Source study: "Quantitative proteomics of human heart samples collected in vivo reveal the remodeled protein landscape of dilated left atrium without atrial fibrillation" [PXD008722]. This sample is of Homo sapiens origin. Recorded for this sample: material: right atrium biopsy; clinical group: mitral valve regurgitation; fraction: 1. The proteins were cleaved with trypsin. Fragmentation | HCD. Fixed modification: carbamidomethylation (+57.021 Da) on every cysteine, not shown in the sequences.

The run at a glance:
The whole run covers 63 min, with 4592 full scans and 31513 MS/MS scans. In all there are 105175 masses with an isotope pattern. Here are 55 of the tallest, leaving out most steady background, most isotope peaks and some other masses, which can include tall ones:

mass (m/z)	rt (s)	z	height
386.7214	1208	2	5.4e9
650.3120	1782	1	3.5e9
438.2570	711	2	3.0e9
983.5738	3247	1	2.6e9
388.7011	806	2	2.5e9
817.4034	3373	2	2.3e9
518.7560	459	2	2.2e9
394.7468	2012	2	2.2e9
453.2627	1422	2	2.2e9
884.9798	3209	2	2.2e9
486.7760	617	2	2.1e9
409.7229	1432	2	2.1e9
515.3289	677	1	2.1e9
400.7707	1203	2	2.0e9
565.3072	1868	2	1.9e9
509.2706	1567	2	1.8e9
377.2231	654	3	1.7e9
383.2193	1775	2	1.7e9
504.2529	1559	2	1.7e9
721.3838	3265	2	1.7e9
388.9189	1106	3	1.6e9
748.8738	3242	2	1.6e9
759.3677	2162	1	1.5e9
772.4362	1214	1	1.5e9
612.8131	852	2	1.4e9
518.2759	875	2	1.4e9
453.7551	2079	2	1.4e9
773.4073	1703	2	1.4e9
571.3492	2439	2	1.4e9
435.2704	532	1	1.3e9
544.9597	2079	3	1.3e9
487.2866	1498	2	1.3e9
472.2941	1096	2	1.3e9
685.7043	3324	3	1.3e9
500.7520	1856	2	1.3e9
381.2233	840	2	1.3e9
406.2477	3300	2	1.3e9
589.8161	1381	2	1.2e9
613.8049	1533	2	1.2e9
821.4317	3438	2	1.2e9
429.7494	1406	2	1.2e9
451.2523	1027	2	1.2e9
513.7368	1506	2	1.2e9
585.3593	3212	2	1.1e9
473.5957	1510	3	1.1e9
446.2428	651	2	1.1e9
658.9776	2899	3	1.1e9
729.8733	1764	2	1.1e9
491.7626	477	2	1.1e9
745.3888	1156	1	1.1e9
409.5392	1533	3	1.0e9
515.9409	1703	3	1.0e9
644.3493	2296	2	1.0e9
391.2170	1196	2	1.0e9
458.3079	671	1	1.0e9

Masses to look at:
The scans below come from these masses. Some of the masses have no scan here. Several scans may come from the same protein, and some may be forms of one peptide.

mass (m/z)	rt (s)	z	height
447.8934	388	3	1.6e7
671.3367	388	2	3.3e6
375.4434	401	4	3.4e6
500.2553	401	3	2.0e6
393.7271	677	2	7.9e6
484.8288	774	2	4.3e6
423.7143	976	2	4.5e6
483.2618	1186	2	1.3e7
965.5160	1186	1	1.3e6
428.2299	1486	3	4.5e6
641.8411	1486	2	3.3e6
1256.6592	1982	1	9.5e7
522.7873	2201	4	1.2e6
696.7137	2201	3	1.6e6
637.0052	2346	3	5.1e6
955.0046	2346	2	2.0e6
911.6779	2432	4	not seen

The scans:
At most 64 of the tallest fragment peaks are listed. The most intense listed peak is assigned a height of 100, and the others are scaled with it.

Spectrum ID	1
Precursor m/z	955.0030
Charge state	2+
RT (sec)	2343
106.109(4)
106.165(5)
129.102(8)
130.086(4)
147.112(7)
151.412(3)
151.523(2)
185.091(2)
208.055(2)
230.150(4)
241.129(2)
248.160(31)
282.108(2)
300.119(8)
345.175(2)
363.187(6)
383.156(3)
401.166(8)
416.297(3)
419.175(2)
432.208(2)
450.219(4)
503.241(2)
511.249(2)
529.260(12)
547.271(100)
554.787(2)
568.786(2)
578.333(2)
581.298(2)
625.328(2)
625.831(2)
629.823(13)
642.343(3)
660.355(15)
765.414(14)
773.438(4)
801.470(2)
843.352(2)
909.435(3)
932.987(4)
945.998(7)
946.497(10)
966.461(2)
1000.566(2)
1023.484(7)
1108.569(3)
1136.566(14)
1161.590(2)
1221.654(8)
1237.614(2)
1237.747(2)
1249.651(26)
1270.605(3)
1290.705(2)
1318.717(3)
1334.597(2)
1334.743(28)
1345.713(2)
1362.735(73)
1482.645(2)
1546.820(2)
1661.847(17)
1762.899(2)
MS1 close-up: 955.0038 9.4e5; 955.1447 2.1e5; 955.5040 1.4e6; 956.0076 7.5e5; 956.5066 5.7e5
Interpreted peaks:
- 147.11: y1 +K
- 248.16: y2 +T
- 363.19: y3 +D
- 450.22: y4 +S
- 547.27: y5 +P
- 660.36: y6 +L
- 773.44: y7 +L
- 1000.57: y10 +GGL
- 909.44: b8
- 966.46: b9 +G
- 1023.48: b10 +G
- 1136.57: b11 +L
- 568.79: b11^2
- 1249.65: b12 +L
- 625.33: b12^2
- 1362.74: b13 +L
- 1546.82: b15 +PS
- 1661.85: b16 +D
- 1762.90: b17 +T
- 129.10: y1-H2O
- 130.09: y1-NH3
- 230.15: y2-H2O
- 345.18: y3-H2O
- 432.21: y4-H2O
- 529.26: y5-H2O
- 642.34: y6-H2O
- 241.13: b2-NH3
- 503.24: b10-H2O^2
- 1345.71: b13-NH3
- 1108.57: a11
- 1221.65: a12
- 1334.74: a13
- 946.00: precursor-H2O^2
- 946.50: precursor-NH3^2
- 185.09: internal PS
- 282.11: internal PSD-H2O
- 300.12: internal PSD
- 401.17: internal PSDT
- 625.83: b12^2 iso1
Suggested sequence: TRTFNTSTGGLLLPSDTK
Assignment confidence: confident
Protein: X-ray repair cross-complementing protein 6 (XRCC6, P12956)

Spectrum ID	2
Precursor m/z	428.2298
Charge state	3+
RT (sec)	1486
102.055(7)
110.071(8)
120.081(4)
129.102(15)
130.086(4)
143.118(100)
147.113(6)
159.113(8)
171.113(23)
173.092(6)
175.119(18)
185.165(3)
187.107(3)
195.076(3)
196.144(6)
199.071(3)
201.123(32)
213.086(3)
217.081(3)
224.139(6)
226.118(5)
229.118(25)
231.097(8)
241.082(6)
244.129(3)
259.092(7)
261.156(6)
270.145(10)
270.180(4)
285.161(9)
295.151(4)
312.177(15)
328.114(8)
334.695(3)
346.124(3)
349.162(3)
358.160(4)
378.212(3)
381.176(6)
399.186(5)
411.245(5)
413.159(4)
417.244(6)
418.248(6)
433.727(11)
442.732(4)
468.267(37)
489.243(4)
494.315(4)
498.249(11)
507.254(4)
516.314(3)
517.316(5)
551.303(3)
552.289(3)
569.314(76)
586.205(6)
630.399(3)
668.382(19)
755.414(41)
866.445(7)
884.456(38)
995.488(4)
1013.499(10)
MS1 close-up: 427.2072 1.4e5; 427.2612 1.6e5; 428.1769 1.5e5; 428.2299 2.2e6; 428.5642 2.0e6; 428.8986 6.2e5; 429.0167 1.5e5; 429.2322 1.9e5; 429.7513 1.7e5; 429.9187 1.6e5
Interpreted peaks:
- 175.12: y1 +R
- 312.18: y2 +H
- 411.25: y3 +V
- 468.27: y4 +G
- 569.31: y5 +T
- 285.16: y5^2
- 668.38: y6 +V
- 334.70: y6^2
- 755.41: y7 +S
- 378.21: y7^2
- 884.46: y8 +E
- 442.73: y8^2
- 1013.50: y9 +E
- 507.25: y9^2
- 171.11: b2 +GI
- 270.18: b3 +V
- 295.15: y2-NH3
- 551.30: y5-H2O
- 552.29: y5-NH3
- 866.45: y8-H2O
- 433.73: y8-H2O^2
- 995.49: y9-H2O
- 498.25: y9-H2O^2
- 143.12: a2
- 159.11: internal SV-CO
- 187.11: internal SV
- 199.07: internal ES-H2O
- 201.12: internal VT
- 217.08: internal ES
- 229.12: internal VE
- 231.10: internal EE-CO
- 241.08: internal EE-H2O
- 259.09: internal EE
- 328.11: internal EES-H2O
- 346.12: internal EES
- 358.16: internal VEE
- 102.06: immonium E
- 110.07: immonium H
Suggested sequence: GIVEESVTGVHR
Assignment confidence: confident
Protein: S-adenosylhomocysteine hydrolase-like protein 1 (AHCYL1, O43865) (or a close relative)

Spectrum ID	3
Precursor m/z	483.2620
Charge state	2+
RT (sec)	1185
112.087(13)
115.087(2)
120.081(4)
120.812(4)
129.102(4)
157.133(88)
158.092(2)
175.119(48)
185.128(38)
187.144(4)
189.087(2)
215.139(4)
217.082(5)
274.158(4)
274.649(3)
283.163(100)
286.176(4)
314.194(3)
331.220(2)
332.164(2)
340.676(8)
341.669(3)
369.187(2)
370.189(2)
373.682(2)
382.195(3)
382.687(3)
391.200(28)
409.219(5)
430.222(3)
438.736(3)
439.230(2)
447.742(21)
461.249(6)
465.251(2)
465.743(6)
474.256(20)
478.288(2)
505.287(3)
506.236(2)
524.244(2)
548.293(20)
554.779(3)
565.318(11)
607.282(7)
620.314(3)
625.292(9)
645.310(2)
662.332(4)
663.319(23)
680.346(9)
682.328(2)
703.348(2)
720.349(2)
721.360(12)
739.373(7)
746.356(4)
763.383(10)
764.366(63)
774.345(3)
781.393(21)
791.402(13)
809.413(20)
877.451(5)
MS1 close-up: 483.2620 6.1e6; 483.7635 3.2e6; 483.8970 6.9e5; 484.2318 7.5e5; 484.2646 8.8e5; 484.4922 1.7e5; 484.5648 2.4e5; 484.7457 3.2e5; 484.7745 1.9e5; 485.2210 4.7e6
Interpreted peaks:
- 175.12: y1 +R
- 331.22: y2 +R
- 478.29: y3 +F
- 565.32: y4 +S
- 283.16: y4^2
- 680.35: y5 +D
- 340.68: y5^2
- 781.39: y6 +T
- 391.20: y6^2
- 447.74: y7^2 +L
- 185.13: b2 +AL
- 286.18: b3 +T
- 791.40: b7
- 158.09: y1-NH3
- 314.19: y2-NH3
- 548.29: y4-NH3
- 274.16: y4-H2O^2
- 274.65: y4-NH3^2
- 662.33: y5-H2O
- 663.32: y5-NH3
- 332.16: y5-NH3^2
- 763.38: y6-H2O
- 764.37: y6-NH3
- 382.20: y6-H2O^2
- 382.69: y6-NH3^2
- 877.45: y7-NH3
- 438.74: y7-H2O^2
- 439.23: y7-NH3^2
- 157.13: a2
- 474.26: precursor-H2O^2
- 187.14: internal LT-CO
- 189.09: internal TD-CO
- 215.14: internal LT
- 217.08: internal TD
- 506.24: internal DSFR
- 112.09: immonium R-NH3
- 120.08: immonium F
Suggested sequence: ALTDSFRR
Assignment confidence: confident
Protein: Sorcin (SRI, P30626)

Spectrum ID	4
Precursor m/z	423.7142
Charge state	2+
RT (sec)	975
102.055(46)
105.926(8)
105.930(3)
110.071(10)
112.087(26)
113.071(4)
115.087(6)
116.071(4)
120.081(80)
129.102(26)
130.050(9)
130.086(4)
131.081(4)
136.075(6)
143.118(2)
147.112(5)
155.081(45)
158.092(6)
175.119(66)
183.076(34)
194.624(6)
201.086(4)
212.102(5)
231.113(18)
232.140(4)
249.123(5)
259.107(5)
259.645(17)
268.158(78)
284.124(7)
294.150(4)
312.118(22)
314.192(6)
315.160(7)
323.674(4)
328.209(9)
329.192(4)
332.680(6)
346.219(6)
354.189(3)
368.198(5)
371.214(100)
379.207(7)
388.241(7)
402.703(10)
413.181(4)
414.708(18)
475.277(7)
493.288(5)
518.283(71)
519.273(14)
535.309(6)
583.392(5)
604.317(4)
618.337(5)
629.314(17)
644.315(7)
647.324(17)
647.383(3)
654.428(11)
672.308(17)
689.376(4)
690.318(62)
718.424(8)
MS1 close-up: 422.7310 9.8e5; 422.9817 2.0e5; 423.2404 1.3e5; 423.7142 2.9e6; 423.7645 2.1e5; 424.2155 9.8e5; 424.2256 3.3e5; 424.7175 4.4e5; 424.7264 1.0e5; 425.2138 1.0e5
Interpreted peaks:
- 175.12: y1 +R
- 388.24: y3 +GR
- 535.31: y4 +F
- 268.16: y4^2
- 332.68: y5^2 +E
- 368.20: y6^2 +A
- 183.08: b2 +(pyro)-QA
- 312.12: b3 +E
- 672.31: b6 +FGR
- 158.09: y1-NH3
- 314.19: y2-NH3
- 371.21: y3-NH3
- 518.28: y4-NH3
- 259.65: y4-NH3^2
- 647.32: y5-NH3
- 323.67: y5-H2O^2
- 155.08: a2
- 284.12: a3
- 644.32: a6
- 414.71: precursor-H2O^2
- 201.09: internal AE
- 102.06: immonium E
- 112.09: immonium R-NH3
- 120.08: immonium F
Suggested sequence: (pyro)-QAEFGRR
Assignment confidence: probable
Protein: S-adenosylhomocysteine hydrolase-like protein 1 (AHCYL1, O43865) (or a close relative)

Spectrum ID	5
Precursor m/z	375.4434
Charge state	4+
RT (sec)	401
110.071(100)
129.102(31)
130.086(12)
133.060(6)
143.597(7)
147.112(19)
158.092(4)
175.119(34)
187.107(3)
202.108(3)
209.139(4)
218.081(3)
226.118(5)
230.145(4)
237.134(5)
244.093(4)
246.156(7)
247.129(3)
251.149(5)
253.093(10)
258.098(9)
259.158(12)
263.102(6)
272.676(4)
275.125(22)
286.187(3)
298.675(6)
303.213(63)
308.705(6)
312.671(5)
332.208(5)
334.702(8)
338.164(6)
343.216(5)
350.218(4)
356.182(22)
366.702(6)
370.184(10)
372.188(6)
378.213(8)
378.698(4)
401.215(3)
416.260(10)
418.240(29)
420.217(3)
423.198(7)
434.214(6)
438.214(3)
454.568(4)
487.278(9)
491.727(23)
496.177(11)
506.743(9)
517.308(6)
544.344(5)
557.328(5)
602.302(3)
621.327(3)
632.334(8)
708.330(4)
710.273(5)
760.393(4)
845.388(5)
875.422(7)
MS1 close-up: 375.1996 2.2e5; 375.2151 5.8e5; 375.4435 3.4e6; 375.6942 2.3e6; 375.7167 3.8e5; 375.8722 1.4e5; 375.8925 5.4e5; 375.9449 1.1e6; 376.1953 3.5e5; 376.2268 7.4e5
Interpreted peaks:
- 175.12: y1 +R
- 303.21: y2 +K
- 418.24: y3 +D
- 517.31: y4 +V
- 259.16: y4^2
- 632.33: y5 +N(deam)
- 760.39: y6 +Q
- 875.42: y7 +D
- 438.21: y7^2
- 506.74: y8^2 +H
- 338.16: y8^3
- 454.57: y11^3 +HVL
- 275.13: b2 +HH
- 487.28: b4 +VL
- 312.67: b5^2 +H
- 370.18: b6^2 +D
- 247.13: b6^3
- 434.21: b7^2 +Q
- 491.73: b8^2 +N(deam)
- 158.09: y1-NH3
- 286.19: y2-NH3
- 143.60: y2-NH3^2
- 401.22: y3-NH3
- 372.19: y6-NH3^2
- 356.18: b3-H2O
- 209.14: internal HV-CO
- 237.13: internal HV
- 244.09: internal DQ
- 251.15: internal LH
- 253.09: internal HD
- 350.22: internal HVL
- 496.18: internal HDQN(deam)
- 110.07: immonium H
Suggested sequence: HHVLHDQN(deam)VDKR
Assignment confidence: confident
Protein: 2-oxoglutarate dehydrogenase complex component E1 (OGDH, Q02218)

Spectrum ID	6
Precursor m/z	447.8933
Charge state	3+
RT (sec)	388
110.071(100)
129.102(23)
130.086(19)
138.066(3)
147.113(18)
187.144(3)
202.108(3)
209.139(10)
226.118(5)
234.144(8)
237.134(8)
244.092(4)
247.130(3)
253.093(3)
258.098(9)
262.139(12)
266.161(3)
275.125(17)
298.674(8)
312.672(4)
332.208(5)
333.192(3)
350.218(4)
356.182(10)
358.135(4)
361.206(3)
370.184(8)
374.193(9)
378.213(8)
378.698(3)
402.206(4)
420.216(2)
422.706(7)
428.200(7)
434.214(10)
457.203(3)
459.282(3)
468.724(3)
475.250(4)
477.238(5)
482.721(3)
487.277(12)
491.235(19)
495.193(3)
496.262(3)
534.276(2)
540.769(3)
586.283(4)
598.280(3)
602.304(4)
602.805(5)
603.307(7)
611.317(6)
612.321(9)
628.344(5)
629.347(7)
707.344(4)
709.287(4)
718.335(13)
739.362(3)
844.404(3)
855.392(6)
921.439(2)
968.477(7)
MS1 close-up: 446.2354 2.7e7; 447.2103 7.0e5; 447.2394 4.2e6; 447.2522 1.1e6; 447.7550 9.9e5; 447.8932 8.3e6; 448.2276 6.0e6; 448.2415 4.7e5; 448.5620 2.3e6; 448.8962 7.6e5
Compared with scan 5, this peptide measures about 157.09 Da lighter. Recurring here: scan 5's b2, b4, b5^2, b6^2 and b7^2. Shifted by that mass, divided by the ion's charge: that scan's y5 to 475.25 (y4 here), y6 to 603.31 (y5 here), y7 to 718.34 (y6 here), y8^2 to 428.20 (y7^2 here), y11^3 to 402.21 (y10^3 here).
Interpreted peaks:
- 147.11: y1 +K
- 262.14: y2 +D
- 361.21: y3 +V
- 475.25: y4 +N
- 603.31: y5 +Q
- 718.34: y6 +D
- 855.39: y7 +H
- 428.20: y7^2
- 968.48: y8 +L
- 534.28: y9^2 +V
- 602.81: y10^2 +H
- 402.21: y10^3
- 275.13: b2 +HH
- 138.07: b2^2
- 374.19: b3 +V
- 487.28: b4 +L
- 312.67: b5^2 +H
- 739.36: b6 +D
- 370.18: b6^2
- 434.21: b7^2 +Q
- 491.24: b8^2 +N
- 540.77: b9^2 +V
- 598.28: b10^2 +D
- 129.10: y1-H2O
- 130.09: y1-NH3
- 586.28: y5-NH3
- 356.18: b3-H2O
- 482.72: b8-NH3^2
- 247.13: a2
- 459.28: a4
- 209.14: internal HV-CO
- 237.13: internal HV
- 244.09: internal DQ
- 253.09: internal HD
- 350.22: internal HVL
- 358.14: internal DQN
- 457.20: internal DQNV
- 495.19: internal HDQN
- 110.07: immonium H
Suggested sequence: HHVLHDQNVDK
Assignment confidence: confident
Protein: 2-oxoglutarate dehydrogenase complex component E1 (OGDH, Q02218)

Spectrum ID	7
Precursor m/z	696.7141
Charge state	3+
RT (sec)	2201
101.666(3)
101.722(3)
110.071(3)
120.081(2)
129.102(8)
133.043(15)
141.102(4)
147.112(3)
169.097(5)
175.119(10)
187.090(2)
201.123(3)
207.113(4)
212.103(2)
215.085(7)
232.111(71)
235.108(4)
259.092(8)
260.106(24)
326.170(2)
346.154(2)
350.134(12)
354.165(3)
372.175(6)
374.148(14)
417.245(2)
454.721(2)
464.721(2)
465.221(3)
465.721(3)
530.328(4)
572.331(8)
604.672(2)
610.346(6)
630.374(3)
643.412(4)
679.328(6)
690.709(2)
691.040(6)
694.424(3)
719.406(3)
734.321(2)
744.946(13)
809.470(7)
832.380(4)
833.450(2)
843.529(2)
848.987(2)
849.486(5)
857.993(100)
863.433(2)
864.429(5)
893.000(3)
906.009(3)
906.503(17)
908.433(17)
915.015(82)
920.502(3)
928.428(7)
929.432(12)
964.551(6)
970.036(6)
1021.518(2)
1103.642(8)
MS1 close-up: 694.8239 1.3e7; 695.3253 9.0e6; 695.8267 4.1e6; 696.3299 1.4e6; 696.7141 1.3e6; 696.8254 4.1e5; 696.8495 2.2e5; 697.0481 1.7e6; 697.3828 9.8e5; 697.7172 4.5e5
Interpreted peaks:
- 175.12: y1 +R
- 417.25: y3 +IE
- 530.33: y4 +L
- 643.41: y5 +I
- 843.53: y7 +TV
- 1103.64: y9 +PY
- 630.37: y10^2 +R
- 694.42: y11^2 +K
- 744.95: y12^2 +T
- 809.47: y13^2 +E
- 857.99: y14^2 +P
- 572.33: y14^3
- 915.02: y15^2 +N
- 610.35: y15^3
- 964.55: y16^2 +V
- 260.11: b2 +CV
- 374.15: b3 +N
- 848.99: y14-H2O^2
- 849.49: y14-NH3^2
- 906.01: y15-H2O^2
- 906.50: y15-NH3^2
- 133.04: a1
- 232.11: a2
- 346.15: a3
- 690.71: precursor-H2O^3
- 691.04: precursor-NH3^3
- 201.12: internal TV
- 212.10: internal NP
Suggested sequence: CVNPETKRPYTVILIER
Assignment confidence: confident
Protein: Ribosome maturation protein SBDS (SBDS, Q9Y3A5)

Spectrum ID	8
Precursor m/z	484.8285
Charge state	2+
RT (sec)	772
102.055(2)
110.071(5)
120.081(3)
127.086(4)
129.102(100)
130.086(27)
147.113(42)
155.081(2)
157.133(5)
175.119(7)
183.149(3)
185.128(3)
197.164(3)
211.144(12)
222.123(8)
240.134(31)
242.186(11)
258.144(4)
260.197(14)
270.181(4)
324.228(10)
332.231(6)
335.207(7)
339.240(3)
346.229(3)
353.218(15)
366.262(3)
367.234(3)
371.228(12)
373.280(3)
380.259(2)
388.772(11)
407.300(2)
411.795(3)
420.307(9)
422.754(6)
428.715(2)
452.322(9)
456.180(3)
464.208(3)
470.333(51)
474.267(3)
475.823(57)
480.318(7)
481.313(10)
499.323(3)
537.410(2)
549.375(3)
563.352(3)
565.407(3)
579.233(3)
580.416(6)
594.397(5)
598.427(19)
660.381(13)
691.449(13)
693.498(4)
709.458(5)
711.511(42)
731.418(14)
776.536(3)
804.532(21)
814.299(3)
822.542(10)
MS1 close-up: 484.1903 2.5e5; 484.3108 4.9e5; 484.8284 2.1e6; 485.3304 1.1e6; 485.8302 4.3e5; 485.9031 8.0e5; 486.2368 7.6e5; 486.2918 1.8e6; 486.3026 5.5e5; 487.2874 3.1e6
Interpreted peaks:
- 147.11: y1 +K
- 260.20: y2 +I
- 373.28: y3 +L
- 470.33: y4 +P
- 598.43: y5 +K
- 711.51: y6 +L
- 420.31: y7^2 +K
- 258.14: b2 +EK
- 371.23: b3 +L
- 499.32: b4 +K
- 709.46: b6 +PL
- 822.54: b7 +I
- 129.10: y1-H2O
- 130.09: y1-NH3
- 242.19: y2-H2O
- 452.32: y4-H2O
- 411.80: y7-NH3^2
- 240.13: b2-H2O
- 353.22: b3-H2O
- 481.31: b4-H2O
- 691.45: b6-H2O
- 346.23: b6-H2O^2
- 804.53: b7-H2O
- 102.06: a1
- 475.82: precursor-H2O^2
- 183.15: internal PL-CO
- 211.14: internal PL
- 324.23: internal PLI
- 339.24: internal LKP
Suggested sequence: EKLKPLIK
Assignment confidence: confident
Protein: Ribosome maturation protein SBDS (SBDS, Q9Y3A5)

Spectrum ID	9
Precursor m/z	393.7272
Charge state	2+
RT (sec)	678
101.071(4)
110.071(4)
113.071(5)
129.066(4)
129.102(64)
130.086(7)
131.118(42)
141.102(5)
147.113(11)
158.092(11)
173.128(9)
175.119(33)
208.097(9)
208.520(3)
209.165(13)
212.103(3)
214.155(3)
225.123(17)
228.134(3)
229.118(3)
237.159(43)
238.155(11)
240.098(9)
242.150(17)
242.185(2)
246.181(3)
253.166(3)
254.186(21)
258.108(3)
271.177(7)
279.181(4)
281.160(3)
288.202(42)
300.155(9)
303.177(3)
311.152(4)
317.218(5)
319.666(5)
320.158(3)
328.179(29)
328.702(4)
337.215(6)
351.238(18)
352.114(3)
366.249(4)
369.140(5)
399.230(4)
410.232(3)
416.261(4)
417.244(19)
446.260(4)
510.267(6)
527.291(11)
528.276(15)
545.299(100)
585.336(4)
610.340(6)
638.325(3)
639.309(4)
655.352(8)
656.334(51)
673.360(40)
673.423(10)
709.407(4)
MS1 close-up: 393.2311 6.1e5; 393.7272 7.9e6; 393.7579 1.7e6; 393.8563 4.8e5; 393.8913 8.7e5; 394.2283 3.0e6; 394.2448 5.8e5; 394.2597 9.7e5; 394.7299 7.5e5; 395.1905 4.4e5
Interpreted peaks:
- 175.12: y1 +R
- 303.18: y3 +GA
- 416.26: y4 +L
- 545.30: y5 +E
- 673.36: y6 +Q
- 242.15: b2 +LQ
- 158.09: y1-NH3
- 399.23: y4-NH3
- 527.29: y5-H2O
- 528.28: y5-NH3
- 655.35: y6-H2O
- 656.33: y6-NH3
- 328.18: y6-H2O^2
- 225.12: b2-NH3
- 214.16: a2
- 129.07: internal GA
- 240.10: internal QE-H2O
- 258.11: internal QE
- 300.16: internal ELG
- 101.07: immonium Q
Suggested sequence: LQELGAR
Assignment confidence: likely
Next best: AGLQELR [unlikely]
More than one peptide fits the precursor and some of the fragments.
Protein: Methionine synthase reductase (MTRR, Q9UBK8), if the peptide is right

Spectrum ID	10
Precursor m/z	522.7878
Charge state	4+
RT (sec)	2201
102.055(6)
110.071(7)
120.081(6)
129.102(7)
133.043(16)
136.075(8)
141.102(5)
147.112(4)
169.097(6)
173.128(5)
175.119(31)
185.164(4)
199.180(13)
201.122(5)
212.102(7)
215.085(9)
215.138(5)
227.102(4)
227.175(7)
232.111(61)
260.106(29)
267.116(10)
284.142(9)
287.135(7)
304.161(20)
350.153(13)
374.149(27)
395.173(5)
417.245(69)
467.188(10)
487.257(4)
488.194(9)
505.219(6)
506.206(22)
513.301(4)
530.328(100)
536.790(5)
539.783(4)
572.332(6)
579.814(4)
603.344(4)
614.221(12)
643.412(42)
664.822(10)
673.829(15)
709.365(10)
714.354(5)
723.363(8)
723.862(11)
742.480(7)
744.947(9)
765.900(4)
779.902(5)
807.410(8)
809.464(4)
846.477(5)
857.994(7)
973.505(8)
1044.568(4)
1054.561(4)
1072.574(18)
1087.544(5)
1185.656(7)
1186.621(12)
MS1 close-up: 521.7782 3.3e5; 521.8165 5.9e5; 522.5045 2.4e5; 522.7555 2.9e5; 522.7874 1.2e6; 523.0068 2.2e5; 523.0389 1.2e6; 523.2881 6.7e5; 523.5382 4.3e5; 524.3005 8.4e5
The same neutral mass as scan 7, in a different charge state and at about the same time. Shared peaks include that scan's y1, y3, y4, y5, y12^2, y13^2, y14^2 and y14^3.
Interpreted peaks:
- 175.12: y1 +R
- 304.16: y2 +E
- 417.25: y3 +I
- 530.33: y4 +L
- 643.41: y5 +I
- 742.48: y6 +V
- 744.95: y12^2
- 809.46: y13^2 +E
- 857.99: y14^2 +P
- 572.33: y14^3
- 260.11: b2 +CV
- 374.15: b3 +N
- 673.83: b11^2
- 723.36: b12^2 +V
- 779.90: b13^2 +I
- 287.14: y2-NH3
- 513.30: y4-NH3
- 664.82: b11-H2O^2
- 714.35: b12-H2O^2
- 133.04: a1
- 232.11: a2
- 1044.57: precursor^2
- 173.13: internal TV-CO
- 199.18: internal IL-CO
- 201.12: internal TV
- 212.10: internal NP
- 227.10: internal PE
- 227.18: internal IL
- 102.06: immonium E
- 136.08: immonium Y
- 723.86: b12^2 iso1
Suggested sequence: CVNPETKRPYTVILIER
Assignment confidence: confident
Protein: Ribosome maturation protein SBDS (SBDS, Q9Y3A5)

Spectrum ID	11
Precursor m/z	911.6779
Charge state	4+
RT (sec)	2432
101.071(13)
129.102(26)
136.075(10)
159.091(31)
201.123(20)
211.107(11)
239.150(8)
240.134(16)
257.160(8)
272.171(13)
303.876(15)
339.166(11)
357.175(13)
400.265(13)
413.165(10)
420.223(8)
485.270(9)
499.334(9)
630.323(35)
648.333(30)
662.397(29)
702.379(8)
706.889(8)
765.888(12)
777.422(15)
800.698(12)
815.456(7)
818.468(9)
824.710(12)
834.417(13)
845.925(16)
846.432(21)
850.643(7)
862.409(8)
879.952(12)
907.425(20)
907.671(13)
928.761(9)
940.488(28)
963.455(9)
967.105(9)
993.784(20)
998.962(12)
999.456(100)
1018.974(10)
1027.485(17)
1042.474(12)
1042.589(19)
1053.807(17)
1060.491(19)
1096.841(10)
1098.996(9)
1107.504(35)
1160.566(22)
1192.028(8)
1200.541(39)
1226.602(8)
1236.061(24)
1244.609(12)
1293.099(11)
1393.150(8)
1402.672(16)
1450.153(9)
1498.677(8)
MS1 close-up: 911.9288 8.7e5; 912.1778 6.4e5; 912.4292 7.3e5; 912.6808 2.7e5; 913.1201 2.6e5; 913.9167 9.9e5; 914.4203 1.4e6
Interpreted peaks:
- 272.17: y2 +PR
- 400.27: y3 +K
- 499.33: y4 +V
- 662.40: y5 +Y
- 777.42: y6 +D
- 940.49: y7 +Y
- 1160.57: y9 +GY
- 1402.67: y11 +NQ
- 765.89: y12^2 +K
- 834.42: y13^2 +H
- 963.46: y15^2 +EE
- 1027.49: y16^2 +Q
- 1107.50: y17^2 +C
- 1200.54: y18^2 +W
- 800.70: y18^3
- 1236.06: y19^2 +A
- 928.76: y22^3 +AEL
- 1450.15: y23^2 +N(deam)
- 967.11: y23^3
- 1498.68: y24^2 +P
- 999.46: y24^3
- 1053.81: y25^3 +Y
- 357.18: b3 +EVQ
- 485.27: b4 +K
- 648.33: b5 +Y
- 1060.49: b9
- 1244.61: b11 +LA
- 1018.97: y16-NH3^2
- 1099.00: y17-NH3^2
- 1192.03: y18-NH3^2
- 211.11: b2-H2O
- 339.17: b3-H2O
- 630.32: b5-H2O
- 1042.47: b9-H2O
- 1226.60: b11-H2O
- 201.12: a2
- 907.43: precursor-NH3^4
- 257.16: internal QK
- 413.17: internal PN(deam)AE
- 420.22: internal QKY
- 101.07: immonium Q
- 136.08: immonium Y
- 159.09: immonium W
- 907.67: precursor-NH3^4 iso1
Suggested sequence: EVQKYPN(deam)AELAWCQEEHKNQGYYDYVKPR
Assignment confidence: probable
Protein: 2-oxoglutarate dehydrogenase complex component E1 (OGDH, Q02218)

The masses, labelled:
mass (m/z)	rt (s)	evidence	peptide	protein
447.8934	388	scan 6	HHVLHDQNVDK	OGDH
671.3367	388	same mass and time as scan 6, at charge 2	HHVLHDQNVDK	OGDH
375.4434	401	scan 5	HHVLHDQN(deam)VDKR	OGDH
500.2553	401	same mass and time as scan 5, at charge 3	HHVLHDQN(deam)VDKR	OGDH
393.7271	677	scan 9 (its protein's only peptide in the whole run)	LQELGAR (uncertain)	MTRR, if the peptide is right (rests on one peptide)
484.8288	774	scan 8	EKLKPLIK	SBDS
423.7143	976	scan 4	(pyro)-QAEFGRR	AHCYL1 (or a close relative)
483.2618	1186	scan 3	ALTDSFRR	SRI
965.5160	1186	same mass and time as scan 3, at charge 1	ALTDSFRR	SRI
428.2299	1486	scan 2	GIVEESVTGVHR	AHCYL1 (or a close relative)
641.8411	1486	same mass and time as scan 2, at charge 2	GIVEESVTGVHR	AHCYL1 (or a close relative)
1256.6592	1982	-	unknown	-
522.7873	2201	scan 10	CVNPETKRPYTVILIER	SBDS
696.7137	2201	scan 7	CVNPETKRPYTVILIER	SBDS
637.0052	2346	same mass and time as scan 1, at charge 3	TRTFNTSTGGLLLPSDTK	XRCC6
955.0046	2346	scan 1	TRTFNTSTGGLLLPSDTK	XRCC6
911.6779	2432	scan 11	EVQKYPN(deam)AELAWCQEEHKNQGYYDYVKPR	OGDH

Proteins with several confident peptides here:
- Scans 2 and 4: 2 peptides of S-adenosylhomocysteine hydrolase-like protein 1 (AHCYL1, O43865). These scans cover residues 112-118 and 250-261 of its 530 residues. Each could also come from a close relative.
- Scans 5, 6 and 11: 3 peptides of 2-oxoglutarate dehydrogenase complex component E1 (OGDH, Q02218). These scans cover residues 687-698 and 944-972 of its 1023 residues.
- Scans 7, 8 and 10: 2 peptides of Ribosome maturation protein SBDS (SBDS, Q9Y3A5). These scans cover residues 119-135 and 188-195 of its 250 residues.